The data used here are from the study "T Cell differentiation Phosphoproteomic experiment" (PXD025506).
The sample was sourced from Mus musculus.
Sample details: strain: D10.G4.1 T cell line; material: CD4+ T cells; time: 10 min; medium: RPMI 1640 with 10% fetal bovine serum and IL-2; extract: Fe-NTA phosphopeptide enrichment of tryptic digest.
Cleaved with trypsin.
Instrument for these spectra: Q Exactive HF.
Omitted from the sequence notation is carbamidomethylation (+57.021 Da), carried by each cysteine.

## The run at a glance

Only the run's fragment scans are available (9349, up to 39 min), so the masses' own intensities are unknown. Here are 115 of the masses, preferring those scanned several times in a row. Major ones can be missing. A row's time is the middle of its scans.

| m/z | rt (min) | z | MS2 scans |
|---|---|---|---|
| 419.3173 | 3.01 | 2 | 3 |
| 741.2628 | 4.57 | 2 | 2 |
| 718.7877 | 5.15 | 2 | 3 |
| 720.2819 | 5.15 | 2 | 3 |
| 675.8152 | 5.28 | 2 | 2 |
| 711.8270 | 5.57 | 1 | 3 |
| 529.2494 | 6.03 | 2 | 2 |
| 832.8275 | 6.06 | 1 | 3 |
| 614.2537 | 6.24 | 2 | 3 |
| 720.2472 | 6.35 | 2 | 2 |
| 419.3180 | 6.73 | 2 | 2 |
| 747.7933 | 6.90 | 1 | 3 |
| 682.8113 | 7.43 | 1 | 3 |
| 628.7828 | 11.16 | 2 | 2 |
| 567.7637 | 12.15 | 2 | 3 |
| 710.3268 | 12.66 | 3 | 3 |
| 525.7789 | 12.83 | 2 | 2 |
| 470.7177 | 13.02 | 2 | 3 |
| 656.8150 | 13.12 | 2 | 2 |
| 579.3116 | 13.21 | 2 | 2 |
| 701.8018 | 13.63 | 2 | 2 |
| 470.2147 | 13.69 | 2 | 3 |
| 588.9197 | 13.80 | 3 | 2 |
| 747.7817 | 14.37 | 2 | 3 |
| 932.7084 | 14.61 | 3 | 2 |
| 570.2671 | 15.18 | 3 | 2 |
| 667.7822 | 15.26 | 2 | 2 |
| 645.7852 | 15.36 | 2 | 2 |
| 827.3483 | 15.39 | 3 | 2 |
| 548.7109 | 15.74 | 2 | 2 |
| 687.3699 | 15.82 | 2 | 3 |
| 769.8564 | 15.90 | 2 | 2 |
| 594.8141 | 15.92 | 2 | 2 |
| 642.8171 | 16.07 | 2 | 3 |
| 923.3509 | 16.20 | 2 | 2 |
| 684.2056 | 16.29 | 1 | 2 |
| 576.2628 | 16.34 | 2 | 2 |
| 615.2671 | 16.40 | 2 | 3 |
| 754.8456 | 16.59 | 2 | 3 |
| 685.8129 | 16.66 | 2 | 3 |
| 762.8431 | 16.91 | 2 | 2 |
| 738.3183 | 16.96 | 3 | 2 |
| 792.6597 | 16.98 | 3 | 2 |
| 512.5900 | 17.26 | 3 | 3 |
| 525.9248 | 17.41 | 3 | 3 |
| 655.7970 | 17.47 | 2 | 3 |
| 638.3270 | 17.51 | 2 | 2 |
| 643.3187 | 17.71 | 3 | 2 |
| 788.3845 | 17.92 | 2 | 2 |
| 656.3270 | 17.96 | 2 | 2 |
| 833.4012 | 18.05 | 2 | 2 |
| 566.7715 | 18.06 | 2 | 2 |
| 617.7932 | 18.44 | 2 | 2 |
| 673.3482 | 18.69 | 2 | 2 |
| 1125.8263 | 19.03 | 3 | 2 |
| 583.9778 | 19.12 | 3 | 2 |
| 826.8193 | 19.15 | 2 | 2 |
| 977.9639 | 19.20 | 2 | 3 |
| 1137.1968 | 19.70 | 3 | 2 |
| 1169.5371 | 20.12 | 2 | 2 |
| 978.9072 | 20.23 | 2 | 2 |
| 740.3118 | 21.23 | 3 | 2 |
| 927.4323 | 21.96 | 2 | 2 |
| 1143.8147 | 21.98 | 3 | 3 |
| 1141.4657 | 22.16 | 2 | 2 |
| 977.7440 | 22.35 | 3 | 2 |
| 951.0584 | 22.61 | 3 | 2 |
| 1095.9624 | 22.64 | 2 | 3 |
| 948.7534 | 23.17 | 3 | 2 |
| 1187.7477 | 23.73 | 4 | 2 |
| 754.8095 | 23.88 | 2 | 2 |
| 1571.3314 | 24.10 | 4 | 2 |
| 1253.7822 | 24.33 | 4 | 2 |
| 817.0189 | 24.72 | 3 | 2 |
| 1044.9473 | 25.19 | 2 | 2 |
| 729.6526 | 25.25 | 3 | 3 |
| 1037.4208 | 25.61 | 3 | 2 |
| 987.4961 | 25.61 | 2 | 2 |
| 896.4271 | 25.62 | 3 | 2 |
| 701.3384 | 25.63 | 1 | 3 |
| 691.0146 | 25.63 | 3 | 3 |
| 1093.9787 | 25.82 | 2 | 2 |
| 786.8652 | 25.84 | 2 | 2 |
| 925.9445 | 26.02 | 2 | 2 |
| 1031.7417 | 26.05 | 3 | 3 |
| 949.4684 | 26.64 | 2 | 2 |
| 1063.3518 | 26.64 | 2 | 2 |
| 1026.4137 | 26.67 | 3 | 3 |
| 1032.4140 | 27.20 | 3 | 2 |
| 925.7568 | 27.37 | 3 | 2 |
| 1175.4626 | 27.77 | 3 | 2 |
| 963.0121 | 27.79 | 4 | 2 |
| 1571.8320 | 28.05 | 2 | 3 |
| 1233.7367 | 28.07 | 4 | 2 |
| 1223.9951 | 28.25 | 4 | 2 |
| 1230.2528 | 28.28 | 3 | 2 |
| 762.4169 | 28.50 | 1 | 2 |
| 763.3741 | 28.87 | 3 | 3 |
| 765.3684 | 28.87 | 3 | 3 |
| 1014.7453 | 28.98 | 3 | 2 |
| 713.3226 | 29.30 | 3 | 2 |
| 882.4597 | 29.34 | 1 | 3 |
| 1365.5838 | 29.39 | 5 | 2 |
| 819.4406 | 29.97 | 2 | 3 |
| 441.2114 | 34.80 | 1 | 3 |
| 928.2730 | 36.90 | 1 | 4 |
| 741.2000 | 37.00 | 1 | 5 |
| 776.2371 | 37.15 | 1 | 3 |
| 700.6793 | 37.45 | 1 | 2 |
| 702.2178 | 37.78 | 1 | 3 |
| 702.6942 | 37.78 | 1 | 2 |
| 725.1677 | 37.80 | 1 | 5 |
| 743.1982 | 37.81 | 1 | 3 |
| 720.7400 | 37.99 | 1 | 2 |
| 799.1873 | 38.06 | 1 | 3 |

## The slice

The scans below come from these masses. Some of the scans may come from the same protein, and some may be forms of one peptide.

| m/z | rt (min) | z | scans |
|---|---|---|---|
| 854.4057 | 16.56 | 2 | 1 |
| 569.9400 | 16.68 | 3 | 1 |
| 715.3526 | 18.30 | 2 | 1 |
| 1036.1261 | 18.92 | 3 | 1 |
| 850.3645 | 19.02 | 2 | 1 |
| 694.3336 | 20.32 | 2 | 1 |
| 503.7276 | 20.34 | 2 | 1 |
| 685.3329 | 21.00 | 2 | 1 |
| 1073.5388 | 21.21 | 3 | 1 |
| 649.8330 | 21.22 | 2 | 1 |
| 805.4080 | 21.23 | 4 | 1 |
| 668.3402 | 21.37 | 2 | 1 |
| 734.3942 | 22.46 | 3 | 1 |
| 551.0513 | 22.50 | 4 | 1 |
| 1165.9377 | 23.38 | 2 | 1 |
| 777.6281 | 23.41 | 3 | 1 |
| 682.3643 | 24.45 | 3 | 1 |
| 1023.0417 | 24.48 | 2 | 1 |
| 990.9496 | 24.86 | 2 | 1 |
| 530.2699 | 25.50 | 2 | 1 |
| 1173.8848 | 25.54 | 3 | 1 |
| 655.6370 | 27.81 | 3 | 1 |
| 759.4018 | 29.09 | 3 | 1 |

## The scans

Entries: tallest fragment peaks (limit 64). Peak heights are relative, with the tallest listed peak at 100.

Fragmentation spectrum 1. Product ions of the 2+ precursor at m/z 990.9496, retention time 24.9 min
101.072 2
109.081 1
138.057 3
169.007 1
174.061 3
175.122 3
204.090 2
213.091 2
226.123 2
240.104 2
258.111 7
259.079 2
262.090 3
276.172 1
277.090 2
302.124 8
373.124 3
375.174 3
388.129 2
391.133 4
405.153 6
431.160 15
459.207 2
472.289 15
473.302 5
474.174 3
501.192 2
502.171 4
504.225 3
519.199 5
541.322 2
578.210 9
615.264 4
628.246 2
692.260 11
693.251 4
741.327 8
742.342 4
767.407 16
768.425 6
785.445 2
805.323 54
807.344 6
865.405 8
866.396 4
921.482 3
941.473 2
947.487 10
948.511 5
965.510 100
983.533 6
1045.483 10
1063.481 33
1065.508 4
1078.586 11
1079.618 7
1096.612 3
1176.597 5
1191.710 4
Best candidate: [Acetyl]-MQEM[Oxidation]NLLPTPES[Phospho]PVTR
ID confidence: probable, 90%
Protein: 26S proteasome regulatory subunit 6A (Psmc3, O88685)
Peak identities: 276.172 y2; 472.289 y4; 1063.481 y9; 174.061 b1; 431.160 b3; 805.323 b6; 767.407 y7-H3PO4; 965.510 y9-H3PO4; 1045.483 y9-H2O; 1078.586 y10-H3PO4; 741.327 b6-CH4SO; 258.111 int QE; 101.072 Q immonium

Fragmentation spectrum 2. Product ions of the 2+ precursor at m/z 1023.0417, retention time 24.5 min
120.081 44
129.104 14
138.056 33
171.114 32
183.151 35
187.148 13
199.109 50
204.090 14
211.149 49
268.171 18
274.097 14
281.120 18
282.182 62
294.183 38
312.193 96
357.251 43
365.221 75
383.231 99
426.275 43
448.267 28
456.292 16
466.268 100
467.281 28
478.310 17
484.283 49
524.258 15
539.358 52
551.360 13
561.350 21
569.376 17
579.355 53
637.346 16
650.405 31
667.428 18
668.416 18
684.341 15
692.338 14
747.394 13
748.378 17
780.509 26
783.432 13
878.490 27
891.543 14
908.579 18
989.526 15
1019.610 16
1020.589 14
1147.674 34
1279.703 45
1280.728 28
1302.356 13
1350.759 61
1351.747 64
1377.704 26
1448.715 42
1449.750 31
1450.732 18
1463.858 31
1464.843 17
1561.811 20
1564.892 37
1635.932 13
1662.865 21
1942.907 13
Best candidate: TPLATIADQQQLQLS[Phospho]PLK
ID confidence: confident, 99%
Protein: Ribonucleoside-diphosphate reductase subunit M2 (Rrm2, P11157)
Peak identities: 357.251 y3; 524.258 y4; 637.346 y5; 878.490 y7; 1377.704 y11; 1448.715 y12; 1561.811 y13; 1662.865 y14; 199.109 b2; 312.193 b3; 383.231 b4; 484.283 b5; 668.416 b7; 783.432 b8; 129.104 y1-H2O; 426.275 y4-H3PO4; 539.358 y5-H3PO4; 667.428 y6-H3PO4; 747.394 y6-H2O; 748.378 y6-NH3; 780.509 y7-H3PO4; 908.579 y8-H3PO4; 989.526 y8-NH3; 1279.703 y11-H3PO4; 1350.759 y12-H3PO4; 1463.858 y13-H3PO4; 1564.892 y14-H3PO4; 1635.932 y15-H3PO4; 294.183 b3-H2O; 365.221 b4-H2O; 466.268 b5-H2O; 579.355 b6-H2O; 650.405 b7-H2O; 171.114 a2; 282.182 int PLA

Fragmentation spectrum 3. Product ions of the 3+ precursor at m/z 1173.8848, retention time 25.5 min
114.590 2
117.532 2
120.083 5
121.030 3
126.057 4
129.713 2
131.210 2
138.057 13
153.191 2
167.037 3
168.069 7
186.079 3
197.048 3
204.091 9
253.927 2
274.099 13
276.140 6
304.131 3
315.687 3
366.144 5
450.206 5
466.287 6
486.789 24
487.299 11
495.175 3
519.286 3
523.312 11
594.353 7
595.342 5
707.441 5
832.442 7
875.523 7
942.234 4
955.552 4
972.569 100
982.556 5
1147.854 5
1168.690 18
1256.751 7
Best candidate: SSFQITSVTTDYEGPGSPGASDS[Phospho]PVPPALAGPPPR
ID confidence: unlikely, 20%
Could also be: SSFQITSVTTDYEGPGS[Phospho]PGASDSPVPPALAGPPPR - unlikely, 15%; SSFQITSVTTDYEGPGSPGAS[Phospho]DSPVPPALAGPPPR - unlikely, 5%; SSFQITS[Phospho]VTTDYEGPGSPGASDSPVPPALAGPPPR - unlikely, 5%; other - possible, 55%
Protein: TSC22 domain family protein 4 (Tsc22d4, Q9EQN3), if the peptide is right
Peak identities (first sequence): 466.287 y4; 875.523 y9; 972.569 y10; 486.789 y10^2; 1168.690 y12; 450.206 b4; 955.552 y10-NH3; 304.131 b3-H2O; 120.083 F immonium

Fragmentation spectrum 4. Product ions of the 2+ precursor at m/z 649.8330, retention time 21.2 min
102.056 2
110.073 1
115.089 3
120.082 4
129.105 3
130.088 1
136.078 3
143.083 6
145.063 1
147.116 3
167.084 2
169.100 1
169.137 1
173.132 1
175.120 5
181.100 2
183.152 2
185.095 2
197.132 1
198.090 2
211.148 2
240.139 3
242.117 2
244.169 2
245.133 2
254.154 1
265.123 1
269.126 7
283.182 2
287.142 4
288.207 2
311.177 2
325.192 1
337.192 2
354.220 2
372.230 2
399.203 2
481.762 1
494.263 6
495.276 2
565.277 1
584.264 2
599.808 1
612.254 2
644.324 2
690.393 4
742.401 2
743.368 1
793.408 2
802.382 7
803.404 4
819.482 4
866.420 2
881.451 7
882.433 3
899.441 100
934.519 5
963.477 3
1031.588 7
Best candidate: AAGSLPGTY[Phospho]ILR
ID confidence: confident, 99%
Protein: Tyrosine-protein kinase JAK3 (Jak3, Q62137)
Peak identities: 175.120 y1; 288.207 y2; 644.324 y4; 802.382 y6; 899.441 y7; 143.083 b2; 287.142 b4; 881.451 y7-H2O; 882.433 y7-NH3; 269.126 b4-H2O; 115.089 a2; 145.063 int GS; 183.152 int LP-CO; 211.148 int LP; 136.078 Y immonium

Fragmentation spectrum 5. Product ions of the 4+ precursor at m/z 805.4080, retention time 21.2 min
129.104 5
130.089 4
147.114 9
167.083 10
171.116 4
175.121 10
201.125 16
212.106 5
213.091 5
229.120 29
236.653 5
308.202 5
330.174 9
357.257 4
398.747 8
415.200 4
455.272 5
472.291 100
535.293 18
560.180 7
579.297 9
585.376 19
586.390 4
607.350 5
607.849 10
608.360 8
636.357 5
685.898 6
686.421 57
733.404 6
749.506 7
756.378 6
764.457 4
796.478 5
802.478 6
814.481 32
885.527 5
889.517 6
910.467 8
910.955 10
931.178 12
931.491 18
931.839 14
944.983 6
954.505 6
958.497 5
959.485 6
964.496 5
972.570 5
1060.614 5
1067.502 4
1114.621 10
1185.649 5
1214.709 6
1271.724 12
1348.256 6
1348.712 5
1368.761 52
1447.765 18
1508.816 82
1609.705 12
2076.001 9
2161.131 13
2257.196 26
Best candidate: VETPPLSAS[Phospho]PPQQRPPGPGTGDSAQTLPSLR
ID confidence: possible, 60%
Could also be: VETPPLS[Phospho]ASPPQQRPPGPGTGDSAQTLPSLR - unlikely, 15%; VETPPLSASPPQQRPPGPGTGDS[Phospho]AQTLPSLR - unlikely, 5%; other - unlikely, 20%
Protein: TSC22 domain family protein 4 (Tsc22d4, Q9EQN3), if the peptide is right
Peak identities (first sequence): 175.121 y1; 472.291 y4; 236.653 y4^2; 585.376 y5; 686.421 y6; 814.481 y7; 885.527 y8; 972.570 y9; 2257.196 y22; 229.120 b2; 330.174 b3; 455.272 y4-NH3; 796.478 y7-H2O; 398.747 y7-H2O^2; 535.293 y10-H2O^2; 959.485 y19-NH3^2; 201.125 a2; 212.106 int GPG; 308.202 int PPL

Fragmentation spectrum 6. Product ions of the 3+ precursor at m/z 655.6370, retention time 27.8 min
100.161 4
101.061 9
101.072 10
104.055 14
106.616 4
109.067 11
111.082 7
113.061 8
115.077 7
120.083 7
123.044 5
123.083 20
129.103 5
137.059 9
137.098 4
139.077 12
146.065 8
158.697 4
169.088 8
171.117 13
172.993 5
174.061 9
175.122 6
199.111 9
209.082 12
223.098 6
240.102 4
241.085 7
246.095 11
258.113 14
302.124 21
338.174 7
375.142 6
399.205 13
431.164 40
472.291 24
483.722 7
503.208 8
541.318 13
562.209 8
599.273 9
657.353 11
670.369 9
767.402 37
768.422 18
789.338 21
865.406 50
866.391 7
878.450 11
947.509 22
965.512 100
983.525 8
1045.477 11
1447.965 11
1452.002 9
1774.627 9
Relative to scan 1, this peptide measures about 16.00 Da lighter. Shared peaks include that scan's b1, b3 and y4. Moved by the same mass: that scan's b6 to 789.338.
Best candidate: [Acetyl]-MQEMNLLPTPES[Phospho]PVTR
ID confidence: confident, 99%
Protein: 26S proteasome regulatory subunit 6A (Psmc3, O88685)
Peak identities: 175.122 y1; 472.291 y4; 865.406 y7; 483.722 y8^2; 174.061 b1; 302.124 b2; 431.164 b3; 562.209 b4; 789.338 b6; 541.318 y5-H3PO4; 670.369 y6-H3PO4; 767.402 y7-H3PO4; 965.512 y9-H3PO4; 1045.477 y9-H2O; 146.065 a1; 171.117 int PT-CO; 199.111 int PT; 240.102 int QE-H2O; 246.095 int MN; 258.113 int QE; 101.072 Q immonium; 104.055 M immonium

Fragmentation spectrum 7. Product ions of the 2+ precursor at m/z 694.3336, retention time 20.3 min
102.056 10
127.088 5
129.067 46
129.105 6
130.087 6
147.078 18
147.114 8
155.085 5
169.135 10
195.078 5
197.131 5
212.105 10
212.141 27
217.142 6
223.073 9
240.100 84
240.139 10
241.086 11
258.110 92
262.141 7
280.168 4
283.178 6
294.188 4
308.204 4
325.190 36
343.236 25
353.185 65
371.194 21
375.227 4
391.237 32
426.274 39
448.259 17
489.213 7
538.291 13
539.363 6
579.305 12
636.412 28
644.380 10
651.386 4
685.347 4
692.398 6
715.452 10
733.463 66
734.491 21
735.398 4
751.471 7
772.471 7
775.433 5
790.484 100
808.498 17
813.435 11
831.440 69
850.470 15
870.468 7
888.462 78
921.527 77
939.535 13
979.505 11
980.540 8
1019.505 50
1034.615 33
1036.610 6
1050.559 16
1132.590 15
Best candidate: GS[Phospho]LAEAQIYLDK
ID confidence: probable, 90%
Protein: Antiviral innate immune response effector IFIT1 (Ifit1, Q64282)
Peak identities: 147.114 y1; 262.141 y2; 375.227 y3; 538.291 y4; 850.470 y7; 1050.559 y9; 129.105 y1-H2O; 130.087 y1-NH3; 102.056 E immonium

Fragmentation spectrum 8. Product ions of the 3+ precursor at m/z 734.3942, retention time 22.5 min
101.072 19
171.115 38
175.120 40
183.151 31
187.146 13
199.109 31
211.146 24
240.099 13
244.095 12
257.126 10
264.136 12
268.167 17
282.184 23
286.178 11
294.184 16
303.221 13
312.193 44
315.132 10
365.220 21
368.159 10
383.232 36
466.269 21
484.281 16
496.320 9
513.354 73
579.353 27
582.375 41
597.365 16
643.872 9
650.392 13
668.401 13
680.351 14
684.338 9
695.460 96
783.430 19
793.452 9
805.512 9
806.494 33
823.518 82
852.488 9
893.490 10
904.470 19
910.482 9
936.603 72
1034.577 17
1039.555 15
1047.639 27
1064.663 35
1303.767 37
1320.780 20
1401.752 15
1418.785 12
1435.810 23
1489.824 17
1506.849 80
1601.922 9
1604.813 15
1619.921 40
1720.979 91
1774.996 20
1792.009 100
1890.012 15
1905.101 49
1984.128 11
Against scan 2, this peptide measures about 156.09 Da heavier. Shared peaks include scan 2's b2, b3, b4, b5, b7 and b8. Moved by the same mass: scan 2's y3 to 513.354 (y4 here), y4 to 680.351 (y5 here), y7 to 1034.577 (y8 here), y12 to 1604.813 (y13 here).
Best candidate: TPLATIADQQQLQLS[Phospho]PLKR
ID confidence: probable, 90%
Protein: Ribonucleoside-diphosphate reductase subunit M2 (Rrm2, P11157)
Peak identities: 175.120 y1; 513.354 y4; 680.351 y5; 1034.577 y8; 1604.813 y13; 1890.012 y16; 199.109 b2; 312.193 b3; 383.232 b4; 484.281 b5; 597.365 b6; 668.401 b7; 783.430 b8; 1039.555 b10; 582.375 y5-H3PO4; 695.460 y6-H3PO4; 823.518 y7-H3PO4; 904.470 y7-NH3; 936.603 y8-H3PO4; 1064.663 y9-H3PO4; 1320.780 y11-H3PO4; 1435.810 y12-H3PO4; 1506.849 y13-H3PO4; 1619.921 y14-H3PO4; 1720.979 y15-H3PO4; 1792.009 y16-H3PO4; 1905.101 y17-H3PO4; 294.184 b3-H2O; 365.220 b4-H2O; 466.269 b5-H2O; 579.353 b6-H2O; 650.392 b7-H2O; 171.115 a2; 183.151 int PL-CO; 211.146 int PL; 244.095 int DQ; 257.126 int QQ; 268.167 int LAT-H2O; 282.184 int PLA; 286.178 int LAT; 315.132 int ADQ; 101.072 Q immonium

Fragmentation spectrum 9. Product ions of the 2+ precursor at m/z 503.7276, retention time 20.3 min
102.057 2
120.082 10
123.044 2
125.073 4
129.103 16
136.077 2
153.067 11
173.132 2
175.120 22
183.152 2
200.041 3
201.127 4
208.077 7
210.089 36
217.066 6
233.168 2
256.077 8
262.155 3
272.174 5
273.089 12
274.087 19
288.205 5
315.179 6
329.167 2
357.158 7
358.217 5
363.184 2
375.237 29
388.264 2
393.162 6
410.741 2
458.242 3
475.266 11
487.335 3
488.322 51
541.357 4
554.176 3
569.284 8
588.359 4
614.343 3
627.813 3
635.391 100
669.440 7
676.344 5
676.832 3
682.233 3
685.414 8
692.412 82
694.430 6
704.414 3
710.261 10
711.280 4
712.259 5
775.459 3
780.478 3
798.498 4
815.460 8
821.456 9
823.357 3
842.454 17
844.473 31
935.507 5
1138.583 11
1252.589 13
Best candidate: S[Phospho]M[Oxidation]GFLSIR
ID confidence: confident, 99%
Protein: Tyrosine-protein phosphatase non-receptor type 13 (Ptpn13, Q64512)
Peak identities: 175.120 y1; 288.205 y2; 375.237 y3; 488.322 y4; 635.391 y5; 692.412 y6; 217.066 b2-H3PO4; 274.087 b3-H3PO4; 120.082 F immonium

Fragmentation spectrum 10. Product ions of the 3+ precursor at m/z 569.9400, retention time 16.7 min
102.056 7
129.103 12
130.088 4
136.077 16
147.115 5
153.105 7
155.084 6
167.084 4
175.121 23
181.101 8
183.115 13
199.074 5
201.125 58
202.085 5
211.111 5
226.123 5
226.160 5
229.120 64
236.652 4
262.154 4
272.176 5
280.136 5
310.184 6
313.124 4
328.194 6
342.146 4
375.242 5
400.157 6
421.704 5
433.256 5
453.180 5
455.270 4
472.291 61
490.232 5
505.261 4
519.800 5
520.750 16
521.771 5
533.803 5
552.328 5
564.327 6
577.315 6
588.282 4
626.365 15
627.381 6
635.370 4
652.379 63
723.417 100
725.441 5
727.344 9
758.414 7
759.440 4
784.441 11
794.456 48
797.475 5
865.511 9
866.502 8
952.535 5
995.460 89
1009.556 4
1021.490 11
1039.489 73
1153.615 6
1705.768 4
Best candidate: VEVESGGSAAAT[Phospho]PPLSR
ID confidence: confident, 99%
Protein: TSC22 domain family protein 4 (Tsc22d4, Q9EQN3)
Peak identities: 175.121 y1; 262.154 y2; 375.242 y3; 472.291 y4; 236.652 y4^2; 229.120 b2; 328.194 b3; 455.270 y4-NH3; 652.379 y6-H3PO4; 723.417 y7-H3PO4; 794.456 y8-H3PO4; 433.256 y9-H3PO4^2; 952.535 y10-H3PO4; 1009.556 y11-H3PO4; 1153.615 y13-H3PO4; 211.111 b2-H2O; 201.125 a2; 202.085 int SGG; 102.056 E immonium

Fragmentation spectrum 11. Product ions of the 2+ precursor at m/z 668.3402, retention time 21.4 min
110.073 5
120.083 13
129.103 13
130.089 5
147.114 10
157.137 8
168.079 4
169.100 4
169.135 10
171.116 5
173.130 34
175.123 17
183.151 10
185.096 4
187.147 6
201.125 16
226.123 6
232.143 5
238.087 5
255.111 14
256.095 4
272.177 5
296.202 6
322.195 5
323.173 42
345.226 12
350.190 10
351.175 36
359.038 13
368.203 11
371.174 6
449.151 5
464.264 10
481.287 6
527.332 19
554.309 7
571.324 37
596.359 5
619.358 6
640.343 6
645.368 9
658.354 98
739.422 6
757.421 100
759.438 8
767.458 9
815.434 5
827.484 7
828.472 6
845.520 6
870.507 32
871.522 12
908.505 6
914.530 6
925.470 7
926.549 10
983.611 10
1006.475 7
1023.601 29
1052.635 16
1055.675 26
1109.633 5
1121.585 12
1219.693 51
Best candidate: QGS[Phospho]LLVSPEGLR
ID confidence: confident, 99%
Protein: Protein mono-ADP-ribosyltransferase PARP14 (Parp14, Q2EMV9)
Peak identities: 345.226 y3; 571.324 y5; 658.354 y6; 757.421 y7; 870.507 y8; 640.343 y6-H2O; 1109.633 y11-H3PO4; 168.079 b2-H2O; 255.111 b3-H3PO4; 449.151 b4-NH3; 619.358 p-H3PO4^2

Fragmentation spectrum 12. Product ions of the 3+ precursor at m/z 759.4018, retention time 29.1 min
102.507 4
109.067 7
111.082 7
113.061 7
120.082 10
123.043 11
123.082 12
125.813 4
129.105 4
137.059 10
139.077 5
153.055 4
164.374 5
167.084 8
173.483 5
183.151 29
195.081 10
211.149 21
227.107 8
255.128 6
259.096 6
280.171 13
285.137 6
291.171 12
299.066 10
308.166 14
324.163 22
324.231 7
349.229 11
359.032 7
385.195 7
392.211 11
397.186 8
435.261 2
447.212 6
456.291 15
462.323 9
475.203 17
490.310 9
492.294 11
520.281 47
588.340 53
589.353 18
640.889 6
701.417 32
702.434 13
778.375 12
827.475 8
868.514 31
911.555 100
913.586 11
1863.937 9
Best candidate: EEPPEPVPS[Phospho]PIIPILPSISGK
ID confidence: probable, 90%
Protein: Histone-lysine N-methyltransferase 2C (Kmt2c, Q8BRH4)
Peak identities: 291.171 y3; 588.340 y6; 701.417 y7; 911.555 y9; 456.291 y9^2; 259.096 b2; 778.375 b7; 129.105 y1-H2O; 324.231 int PII; 475.203 int PS[Phospho]PI; 520.281 int PPEPV

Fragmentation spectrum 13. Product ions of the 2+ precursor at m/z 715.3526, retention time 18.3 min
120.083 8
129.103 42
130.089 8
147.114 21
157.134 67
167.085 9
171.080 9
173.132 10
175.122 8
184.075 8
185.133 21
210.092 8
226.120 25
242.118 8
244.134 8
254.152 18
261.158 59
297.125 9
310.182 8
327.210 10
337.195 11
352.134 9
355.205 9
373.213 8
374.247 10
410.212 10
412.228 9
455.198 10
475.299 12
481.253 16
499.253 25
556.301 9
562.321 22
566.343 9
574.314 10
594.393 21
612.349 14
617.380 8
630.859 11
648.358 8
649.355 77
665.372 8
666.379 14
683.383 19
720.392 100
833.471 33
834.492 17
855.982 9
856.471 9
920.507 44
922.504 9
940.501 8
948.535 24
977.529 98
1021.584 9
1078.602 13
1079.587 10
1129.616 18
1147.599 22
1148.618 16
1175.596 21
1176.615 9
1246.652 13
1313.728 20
Best candidate: AIS[Phospho]TGSLASSTINK
ID confidence: probable, 95%
Protein: Tyrosine-protein phosphatase non-receptor type 13 (Ptpn13, Q64512)
Peak identities: 147.114 y1; 261.158 y2; 374.247 y3; 562.321 y5; 649.355 y6; 720.392 y7; 833.471 y8; 920.507 y9; 977.529 y10; 129.103 y1-H2O; 130.089 y1-NH3; 1147.599 y12-H3PO4; 254.152 b3-H3PO4; 355.205 b4-H3PO4; 499.253 b6-H3PO4; 683.383 b8-H3PO4; 157.134 a2

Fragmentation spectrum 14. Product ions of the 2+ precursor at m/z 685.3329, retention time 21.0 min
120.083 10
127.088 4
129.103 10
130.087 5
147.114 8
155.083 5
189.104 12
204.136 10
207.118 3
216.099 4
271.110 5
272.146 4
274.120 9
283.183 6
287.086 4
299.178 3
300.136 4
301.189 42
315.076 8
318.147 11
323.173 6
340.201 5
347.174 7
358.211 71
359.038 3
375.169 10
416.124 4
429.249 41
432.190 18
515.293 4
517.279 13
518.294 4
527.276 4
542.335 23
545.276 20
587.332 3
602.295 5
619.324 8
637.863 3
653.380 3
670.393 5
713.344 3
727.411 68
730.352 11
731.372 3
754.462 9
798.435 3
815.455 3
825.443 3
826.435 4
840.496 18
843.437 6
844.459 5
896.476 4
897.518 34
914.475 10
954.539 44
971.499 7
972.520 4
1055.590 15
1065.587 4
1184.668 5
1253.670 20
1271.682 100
Best candidate: S[Phospho]FTGGLGQLAGPGK
ID confidence: confident, 99%
Protein: TSC22 domain family protein 4 (Tsc22d4, Q9EQN3)
Peak identities: 147.114 y1; 204.136 y2; 301.189 y3; 358.211 y4; 429.249 y5; 542.335 y6; 670.393 y7; 727.411 y8; 840.496 y9; 897.518 y10; 954.539 y11; 1055.590 y12; 315.076 b2; 416.124 b3; 129.103 y1-H2O; 130.087 y1-NH3; 340.201 y4-H2O; 318.147 b3-H3PO4; 375.169 b4-H3PO4; 432.190 b5-H3PO4; 545.276 b6-H3PO4; 602.295 b7-H3PO4; 730.352 b8-H3PO4; 843.437 b9-H3PO4; 914.475 b10-H3PO4; 971.499 b11-H3PO4; 127.088 int GP-CO; 155.083 int GP; 216.099 int TGG; 120.083 F immonium

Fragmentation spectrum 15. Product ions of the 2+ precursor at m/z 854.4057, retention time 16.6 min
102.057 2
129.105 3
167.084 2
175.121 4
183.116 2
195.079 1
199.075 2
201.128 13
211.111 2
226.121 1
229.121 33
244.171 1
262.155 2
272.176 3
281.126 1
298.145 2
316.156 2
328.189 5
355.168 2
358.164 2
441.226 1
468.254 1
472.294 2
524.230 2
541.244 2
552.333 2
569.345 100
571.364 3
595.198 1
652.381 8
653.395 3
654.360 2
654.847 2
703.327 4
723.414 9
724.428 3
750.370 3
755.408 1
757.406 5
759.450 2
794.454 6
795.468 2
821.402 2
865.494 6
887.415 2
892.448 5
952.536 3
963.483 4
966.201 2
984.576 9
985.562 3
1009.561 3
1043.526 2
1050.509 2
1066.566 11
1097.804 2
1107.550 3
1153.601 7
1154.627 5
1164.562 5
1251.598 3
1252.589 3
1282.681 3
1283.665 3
The same neutral mass as scan 10, at another charge and at about the same time. Recurring here: that scan's b2, b3, y1, y2 and y4.
Best candidate: VEVESGGSAAAT[Phospho]PPLSR
ID confidence: confident, 99%
Protein: TSC22 domain family protein 4 (Tsc22d4, Q9EQN3)
Peak identities: 175.121 y1; 262.155 y2; 472.294 y4; 569.345 y5; 750.370 y6; 821.402 y7; 892.448 y8; 963.483 y9; 1050.509 y10; 1107.550 y11; 1164.562 y12; 1251.598 y13; 229.121 b2; 328.189 b3; 887.415 b10; 652.381 y6-H3PO4; 723.414 y7-H3PO4; 794.454 y8-H3PO4; 865.494 y9-H3PO4; 952.536 y10-H3PO4; 1009.561 y11-H3PO4; 1066.566 y12-H3PO4; 1153.601 y13-H3PO4; 211.111 b2-H2O; 201.128 a2; 298.145 int VES-H2O; 316.156 int VES; 358.164 int EVE; 102.057 E immonium

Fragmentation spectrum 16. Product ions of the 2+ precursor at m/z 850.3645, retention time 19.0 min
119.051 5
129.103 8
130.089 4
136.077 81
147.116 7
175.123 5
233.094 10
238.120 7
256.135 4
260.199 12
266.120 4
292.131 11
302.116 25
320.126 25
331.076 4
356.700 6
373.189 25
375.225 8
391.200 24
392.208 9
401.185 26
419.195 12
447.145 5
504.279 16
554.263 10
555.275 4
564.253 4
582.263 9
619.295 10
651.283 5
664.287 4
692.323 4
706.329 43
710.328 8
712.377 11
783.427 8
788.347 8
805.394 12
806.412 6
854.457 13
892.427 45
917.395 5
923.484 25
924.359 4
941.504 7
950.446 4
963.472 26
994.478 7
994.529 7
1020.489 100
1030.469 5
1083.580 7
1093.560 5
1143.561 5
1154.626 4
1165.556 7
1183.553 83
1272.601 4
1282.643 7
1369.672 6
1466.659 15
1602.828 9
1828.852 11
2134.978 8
Best candidate: YS[Phospho]SVYGASVSDEDLK
ID confidence: probable, 95%
Protein: MICOS complex subunit Mic19 (Chchd3, Q9CRB9)
Peak identities: 260.199 y2; 375.225 y3; 619.295 y5; 706.329 y6; 805.394 y7; 892.427 y8; 963.472 y9; 1020.489 y10; 1183.553 y11; 1369.672 y13; 129.103 y1-H2O; 1165.556 y11-H2O; 233.094 b2-H3PO4; 320.126 b3-H3PO4; 419.195 b4-H3PO4; 582.263 b5-H3PO4; 710.328 b7-H3PO4; 292.131 int YGA; 391.200 int VYGA; 136.077 Y immonium

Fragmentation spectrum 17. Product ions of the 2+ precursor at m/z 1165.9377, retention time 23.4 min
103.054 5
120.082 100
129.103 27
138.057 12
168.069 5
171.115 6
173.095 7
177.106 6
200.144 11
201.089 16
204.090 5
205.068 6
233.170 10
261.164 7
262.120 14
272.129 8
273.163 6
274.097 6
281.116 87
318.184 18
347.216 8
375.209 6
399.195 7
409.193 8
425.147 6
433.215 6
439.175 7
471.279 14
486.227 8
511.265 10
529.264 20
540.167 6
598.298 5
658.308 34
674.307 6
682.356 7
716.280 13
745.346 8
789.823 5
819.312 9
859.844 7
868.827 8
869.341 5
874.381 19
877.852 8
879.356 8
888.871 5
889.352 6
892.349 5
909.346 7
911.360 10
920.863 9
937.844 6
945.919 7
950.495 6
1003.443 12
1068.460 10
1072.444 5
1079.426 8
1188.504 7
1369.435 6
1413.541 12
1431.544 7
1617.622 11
Best candidate: AEAKEESEES[Phospho]DEDM[Oxidation]GFGLFD
ID confidence: confident, 99%
Protein: Large ribosomal subunit protein uL10 (Rplp0, P14869)
Peak identities: 281.116 y2; 598.298 y5; 201.089 b2; 272.129 b3; 529.264 b5; 658.308 b6; 745.346 b7; 874.381 b8; 1003.443 b9; 433.215 y4-H2O; 511.265 b5-H2O; 1072.444 b10-H3PO4; 1431.544 b13-H3PO4; 716.280 b13-H3PO4^2; 173.095 a2; 171.115 int GL; 200.144 int AK; 205.068 int M[Oxidation]G; 261.164 int LF; 262.120 int GFG; 318.184 int FGL; 375.209 int GFGL; 120.082 F immonium

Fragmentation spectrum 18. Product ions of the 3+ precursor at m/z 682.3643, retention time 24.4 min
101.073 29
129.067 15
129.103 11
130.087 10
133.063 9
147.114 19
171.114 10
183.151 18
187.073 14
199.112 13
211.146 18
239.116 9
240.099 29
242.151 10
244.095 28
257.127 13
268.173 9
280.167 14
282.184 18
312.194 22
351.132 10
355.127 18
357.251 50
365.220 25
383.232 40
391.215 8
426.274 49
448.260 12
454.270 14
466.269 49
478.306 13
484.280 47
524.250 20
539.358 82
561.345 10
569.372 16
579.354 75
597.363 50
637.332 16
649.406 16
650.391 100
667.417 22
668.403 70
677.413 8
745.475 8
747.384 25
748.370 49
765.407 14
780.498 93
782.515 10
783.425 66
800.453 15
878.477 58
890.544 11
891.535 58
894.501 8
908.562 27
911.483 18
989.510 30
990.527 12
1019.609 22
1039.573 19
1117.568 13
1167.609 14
Same neutral mass as scan 2, at another charge and at about the same time. Shared peaks include scan 2's b4, b5, b7, b8, y3, y4, y5 and y7.
Best candidate: TPLATIADQQQLQLS[Phospho]PLK
ID confidence: confident, 99%
Protein: Ribonucleoside-diphosphate reductase subunit M2 (Rrm2, P11157)
Peak identities: 147.114 y1; 357.251 y3; 524.250 y4; 637.332 y5; 878.477 y7; 312.194 b3; 383.232 b4; 484.280 b5; 597.363 b6; 668.403 b7; 783.425 b8; 911.483 b9; 1167.609 b11; 129.103 y1-H2O; 130.087 y1-NH3; 426.274 y4-H3PO4; 539.358 y5-H3PO4; 667.417 y6-H3PO4; 747.384 y6-H2O; 748.370 y6-NH3; 780.498 y7-H3PO4; 908.562 y8-H3PO4; 989.510 y8-NH3; 1117.568 y9-NH3; 365.220 b4-H2O; 466.269 b5-H2O; 579.354 b6-H2O; 650.391 b7-H2O; 765.407 b8-H2O; 171.114 a2; 569.372 a6; 183.151 int PL-CO; 187.073 int AD; 211.146 int PL; 242.151 int QL; 244.095 int DQ; 257.127 int QQ; 282.184 int PLA

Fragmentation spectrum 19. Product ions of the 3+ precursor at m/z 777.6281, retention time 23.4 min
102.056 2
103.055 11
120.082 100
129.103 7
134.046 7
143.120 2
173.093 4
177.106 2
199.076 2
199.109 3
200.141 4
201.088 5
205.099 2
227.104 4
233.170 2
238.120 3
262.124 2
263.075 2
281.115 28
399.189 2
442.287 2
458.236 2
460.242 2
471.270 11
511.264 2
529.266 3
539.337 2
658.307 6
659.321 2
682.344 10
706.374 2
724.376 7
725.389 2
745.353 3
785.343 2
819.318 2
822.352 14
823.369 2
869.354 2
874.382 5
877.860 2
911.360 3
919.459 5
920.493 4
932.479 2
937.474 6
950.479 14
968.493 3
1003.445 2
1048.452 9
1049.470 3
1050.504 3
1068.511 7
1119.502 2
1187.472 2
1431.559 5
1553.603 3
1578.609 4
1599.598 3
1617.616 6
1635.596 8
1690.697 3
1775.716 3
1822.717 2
The same neutral mass as scan 17, in a different charge state and at about the same time. The peaks in common include that scan's b2, b5, b6, b8 and y2.
Best candidate: AEAKEESEES[Phospho]DEDM[Oxidation]GFGLFD
ID confidence: probable, 90%
Protein: Large ribosomal subunit protein uL10 (Rplp0, P14869)
Peak identities: 134.046 y1; 281.115 y2; 201.088 b2; 529.266 b5; 658.307 b6; 874.382 b8; 1187.472 b11-H3PO4; 1431.559 b13-H3PO4; 1635.596 b15-H3PO4; 173.093 a2; 200.141 int AK; 205.099 int GF; 102.056 E immonium; 120.082 F immonium

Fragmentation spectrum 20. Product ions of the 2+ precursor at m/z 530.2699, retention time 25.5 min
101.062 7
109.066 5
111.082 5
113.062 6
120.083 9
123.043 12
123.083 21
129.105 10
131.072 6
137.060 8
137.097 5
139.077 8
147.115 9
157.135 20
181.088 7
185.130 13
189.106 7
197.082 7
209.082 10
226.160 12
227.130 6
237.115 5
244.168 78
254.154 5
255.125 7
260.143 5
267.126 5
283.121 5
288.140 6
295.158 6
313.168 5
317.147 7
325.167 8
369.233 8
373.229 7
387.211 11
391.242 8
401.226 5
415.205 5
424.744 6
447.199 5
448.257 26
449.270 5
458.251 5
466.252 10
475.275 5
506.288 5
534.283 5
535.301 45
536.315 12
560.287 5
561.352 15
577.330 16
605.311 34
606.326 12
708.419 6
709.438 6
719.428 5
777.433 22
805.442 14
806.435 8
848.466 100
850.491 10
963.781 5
Best candidate: IAS[Phospho]FLGFPK
ID confidence: confident, 99%
Protein: Protein mono-ADP-ribosyltransferase PARP14 (Parp14, Q2EMV9)
Peak identities: 147.115 y1; 244.168 y2; 391.242 y3; 448.257 y4; 561.352 y5; 708.419 y6; 185.130 b2; 129.105 y1-H2O; 373.229 y3-H2O; 777.433 y7-H3PO4; 848.466 y8-H3PO4; 424.744 y8-H3PO4^2; 254.154 b3-H3PO4; 401.226 b4-H3PO4; 157.135 a2; 120.083 F immonium

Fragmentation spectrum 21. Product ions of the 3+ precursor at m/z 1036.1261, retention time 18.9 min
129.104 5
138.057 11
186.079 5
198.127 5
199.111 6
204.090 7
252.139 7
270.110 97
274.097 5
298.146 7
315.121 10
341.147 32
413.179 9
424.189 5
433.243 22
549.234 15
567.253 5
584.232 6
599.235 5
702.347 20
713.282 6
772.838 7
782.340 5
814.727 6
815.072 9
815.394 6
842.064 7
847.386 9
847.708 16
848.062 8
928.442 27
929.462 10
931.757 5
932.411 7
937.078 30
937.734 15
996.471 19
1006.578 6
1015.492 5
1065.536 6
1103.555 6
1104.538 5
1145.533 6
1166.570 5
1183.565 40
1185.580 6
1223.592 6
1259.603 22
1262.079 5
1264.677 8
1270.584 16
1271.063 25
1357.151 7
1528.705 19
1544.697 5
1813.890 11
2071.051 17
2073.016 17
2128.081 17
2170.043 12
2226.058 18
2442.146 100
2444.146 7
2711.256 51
Best candidate: EPAPGDPGCGPEELRPPS[Phospho]PASPEGPDTGQK
ID confidence: possible, 60%
Could also be: other - possible, 40%
Protein: Oxidation resistance protein 1 (Oxr1, E9Q0A7), if the peptide is right
Peak identities: 433.243 y4; 702.347 y7; 928.442 y9; 1183.565 y12; 772.838 y15^2; 1270.584 y24^2; 937.078 y27^3; 298.146 b3; 567.253 b6; 129.104 y1-H2O; 2442.146 y24-H3PO4; 2711.256 y27-H3PO4; 549.234 b6-H2O; 1544.697 b15-H2O; 1271.063 b25-H2O^2; 199.111 a2; 270.110 int PGD; 341.147 int APGD

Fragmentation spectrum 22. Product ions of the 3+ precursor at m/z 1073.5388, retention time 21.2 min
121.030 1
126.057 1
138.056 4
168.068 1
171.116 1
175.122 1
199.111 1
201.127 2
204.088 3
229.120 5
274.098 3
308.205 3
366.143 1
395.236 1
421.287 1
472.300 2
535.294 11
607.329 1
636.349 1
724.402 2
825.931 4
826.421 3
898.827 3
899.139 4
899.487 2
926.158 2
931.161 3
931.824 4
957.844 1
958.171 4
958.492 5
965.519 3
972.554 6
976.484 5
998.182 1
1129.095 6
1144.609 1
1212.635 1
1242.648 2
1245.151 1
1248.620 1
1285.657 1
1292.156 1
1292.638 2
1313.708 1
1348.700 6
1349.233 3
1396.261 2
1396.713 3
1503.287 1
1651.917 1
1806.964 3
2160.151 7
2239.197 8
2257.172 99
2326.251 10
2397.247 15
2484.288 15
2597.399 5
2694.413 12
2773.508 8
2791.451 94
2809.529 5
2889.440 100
Best candidate: VETPPLSAS[Phospho]PPQQRPPGPGTGDSAQTLPSLR
ID confidence: probable, 85%
Could also be: other - unlikely, 15%
Protein: TSC22 domain family protein 4 (Tsc22d4, Q9EQN3)
Peak identities: 175.122 y1; 472.300 y4; 972.554 y9; 1144.609 y11; 825.931 y17^2; 1806.964 y18; 2160.151 y21; 2257.172 y22; 1129.095 y22^2; 1396.713 y27^2; 2889.440 y28; 229.120 b2; 724.402 b7; 535.294 y10-H2O^2; 1285.657 y13-NH3; 2239.197 y22-H2O; 2326.251 y23-H3PO4; 2397.247 y24-H3PO4; 2484.288 y25-H3PO4; 1242.648 y25-H3PO4^2; 2597.399 y26-H3PO4; 2694.413 y27-H3PO4; 2791.451 y28-H3PO4; 1396.261 y28-H3PO4^2; 201.127 a2; 171.116 int TP-CO; 199.111 int TP

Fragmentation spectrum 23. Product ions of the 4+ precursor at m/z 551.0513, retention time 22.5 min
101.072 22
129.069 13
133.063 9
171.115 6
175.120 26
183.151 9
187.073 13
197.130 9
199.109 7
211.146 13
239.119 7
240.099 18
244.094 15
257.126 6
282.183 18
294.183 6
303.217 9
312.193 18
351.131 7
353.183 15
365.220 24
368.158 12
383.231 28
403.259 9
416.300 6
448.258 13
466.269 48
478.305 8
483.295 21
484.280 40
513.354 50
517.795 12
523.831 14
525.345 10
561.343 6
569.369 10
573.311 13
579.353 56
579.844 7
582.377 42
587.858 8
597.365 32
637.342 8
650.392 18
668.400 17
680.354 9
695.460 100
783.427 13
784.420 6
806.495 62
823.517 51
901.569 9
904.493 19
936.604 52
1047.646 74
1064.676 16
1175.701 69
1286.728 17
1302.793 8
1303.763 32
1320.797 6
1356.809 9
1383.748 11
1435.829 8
Same neutral mass as scan 8, in a different charge state and at about the same time. Shared peaks include that scan's b4, b5, b6, b7, b8, y1, y4 and y5.
Best candidate: TPLATIADQQQLQLS[Phospho]PLKR
ID confidence: confident, 98%
Protein: Ribonucleoside-diphosphate reductase subunit M2 (Rrm2, P11157)
Peak identities: 175.120 y1; 303.217 y2; 416.300 y3; 513.354 y4; 680.354 y5; 517.795 y8^2; 573.311 y14^3; 199.109 b2; 312.193 b3; 383.231 b4; 484.280 b5; 597.365 b6; 668.400 b7; 783.427 b8; 582.377 y5-H3PO4; 695.460 y6-H3PO4; 823.517 y7-H3PO4; 936.604 y8-H3PO4; 637.342 y10-NH3^2; 294.183 b3-H2O; 365.220 b4-H2O; 466.269 b5-H2O; 579.353 b6-H2O; 650.392 b7-H2O; 171.115 a2; 569.369 a6; 183.151 int PL-CO; 187.073 int AD; 211.146 int PL; 244.094 int DQ; 257.126 int QQ; 282.183 int PLA; 483.295 int QLQL; 101.072 Q immonium

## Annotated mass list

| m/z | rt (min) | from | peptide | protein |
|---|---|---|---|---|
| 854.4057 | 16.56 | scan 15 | VEVESGGSAAAT[Phospho]PPLSR | Tsc22d4 |
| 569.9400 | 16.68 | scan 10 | VEVESGGSAAAT[Phospho]PPLSR | Tsc22d4 |
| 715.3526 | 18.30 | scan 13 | AIS[Phospho]TGSLASSTINK | Ptpn13 |
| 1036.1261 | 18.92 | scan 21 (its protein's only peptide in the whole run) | EPAPGDPGCGPEELRPPS[Phospho]PASPEGPDTGQK (uncertain) | Oxr1, if the peptide is right (rests on one peptide) |
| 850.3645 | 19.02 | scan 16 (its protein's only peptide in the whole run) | YS[Phospho]SVYGASVSDEDLK | Chchd3 (rests on one peptide) |
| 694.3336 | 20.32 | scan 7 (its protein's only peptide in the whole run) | GS[Phospho]LAEAQIYLDK | Ifit1 (rests on one peptide) |
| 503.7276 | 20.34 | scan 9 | S[Phospho]M[Oxidation]GFLSIR | Ptpn13 |
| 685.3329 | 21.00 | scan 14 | S[Phospho]FTGGLGQLAGPGK | Tsc22d4 |
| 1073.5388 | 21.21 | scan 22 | VETPPLSAS[Phospho]PPQQRPPGPGTGDSAQTLPSLR | Tsc22d4 |
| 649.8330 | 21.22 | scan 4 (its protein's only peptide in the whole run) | AAGSLPGTY[Phospho]ILR | Jak3 (rests on one peptide) |
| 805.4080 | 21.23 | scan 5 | VETPPLSAS[Phospho]PPQQRPPGPGTGDSAQTLPSLR (uncertain) | Tsc22d4, if the peptide is right |
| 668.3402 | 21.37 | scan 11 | QGS[Phospho]LLVSPEGLR | Parp14 |
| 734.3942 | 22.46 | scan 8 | TPLATIADQQQLQLS[Phospho]PLKR | Rrm2 |
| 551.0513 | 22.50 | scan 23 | TPLATIADQQQLQLS[Phospho]PLKR | Rrm2 |
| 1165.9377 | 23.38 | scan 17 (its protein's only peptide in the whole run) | AEAKEESEES[Phospho]DEDM[Oxidation]GFGLFD | Rplp0 (rests on one peptide) |
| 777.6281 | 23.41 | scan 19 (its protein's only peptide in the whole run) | AEAKEESEES[Phospho]DEDM[Oxidation]GFGLFD | Rplp0 (rests on one peptide) |
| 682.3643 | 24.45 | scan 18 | TPLATIADQQQLQLS[Phospho]PLK | Rrm2 |
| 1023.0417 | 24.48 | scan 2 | TPLATIADQQQLQLS[Phospho]PLK | Rrm2 |
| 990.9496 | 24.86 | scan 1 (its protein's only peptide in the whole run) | [Acetyl]-MQEM[Oxidation]NLLPTPES[Phospho]PVTR | Psmc3 (rests on one peptide) |
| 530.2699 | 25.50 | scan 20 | IAS[Phospho]FLGFPK | Parp14 |
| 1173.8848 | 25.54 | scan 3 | SSFQITSVTTDYEGPGSPGASDS[Phospho]PVPPALAGPPPR (only a guess) | Tsc22d4, if the peptide is right |
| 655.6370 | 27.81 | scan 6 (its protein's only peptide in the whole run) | [Acetyl]-MQEMNLLPTPES[Phospho]PVTR | Psmc3 (rests on one peptide) |
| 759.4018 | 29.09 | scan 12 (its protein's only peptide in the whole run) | EEPPEPVPS[Phospho]PIIPILPSISGK | Kmt2c (rests on one peptide) |

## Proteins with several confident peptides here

- Scans 2, 8, 18 and 23: 2 peptides of Ribonucleoside-diphosphate reductase subunit M2 (Rrm2, P11157). These scans cover residues 6-24 of its 390 residues.
- Scans 9 and 13: 2 peptides of Tyrosine-protein phosphatase non-receptor type 13 (Ptpn13, Q64512). These scans cover residues 240-247 and 899-912 of its 2453 residues.
- Scans 10, 14, 15 and 22: 3 peptides of TSC22 domain family protein 4 (Tsc22d4, Q9EQN3). These scans cover residues 165-178 and 181-228 of its 387 residues. Scans 3 and 5 may belong here too.
- Scans 11 and 20: 2 peptides of Protein mono-ADP-ribosyltransferase PARP14 (Parp14, Q2EMV9). These scans cover residues 1015-1026 and 1417-1425 of its 1817 residues.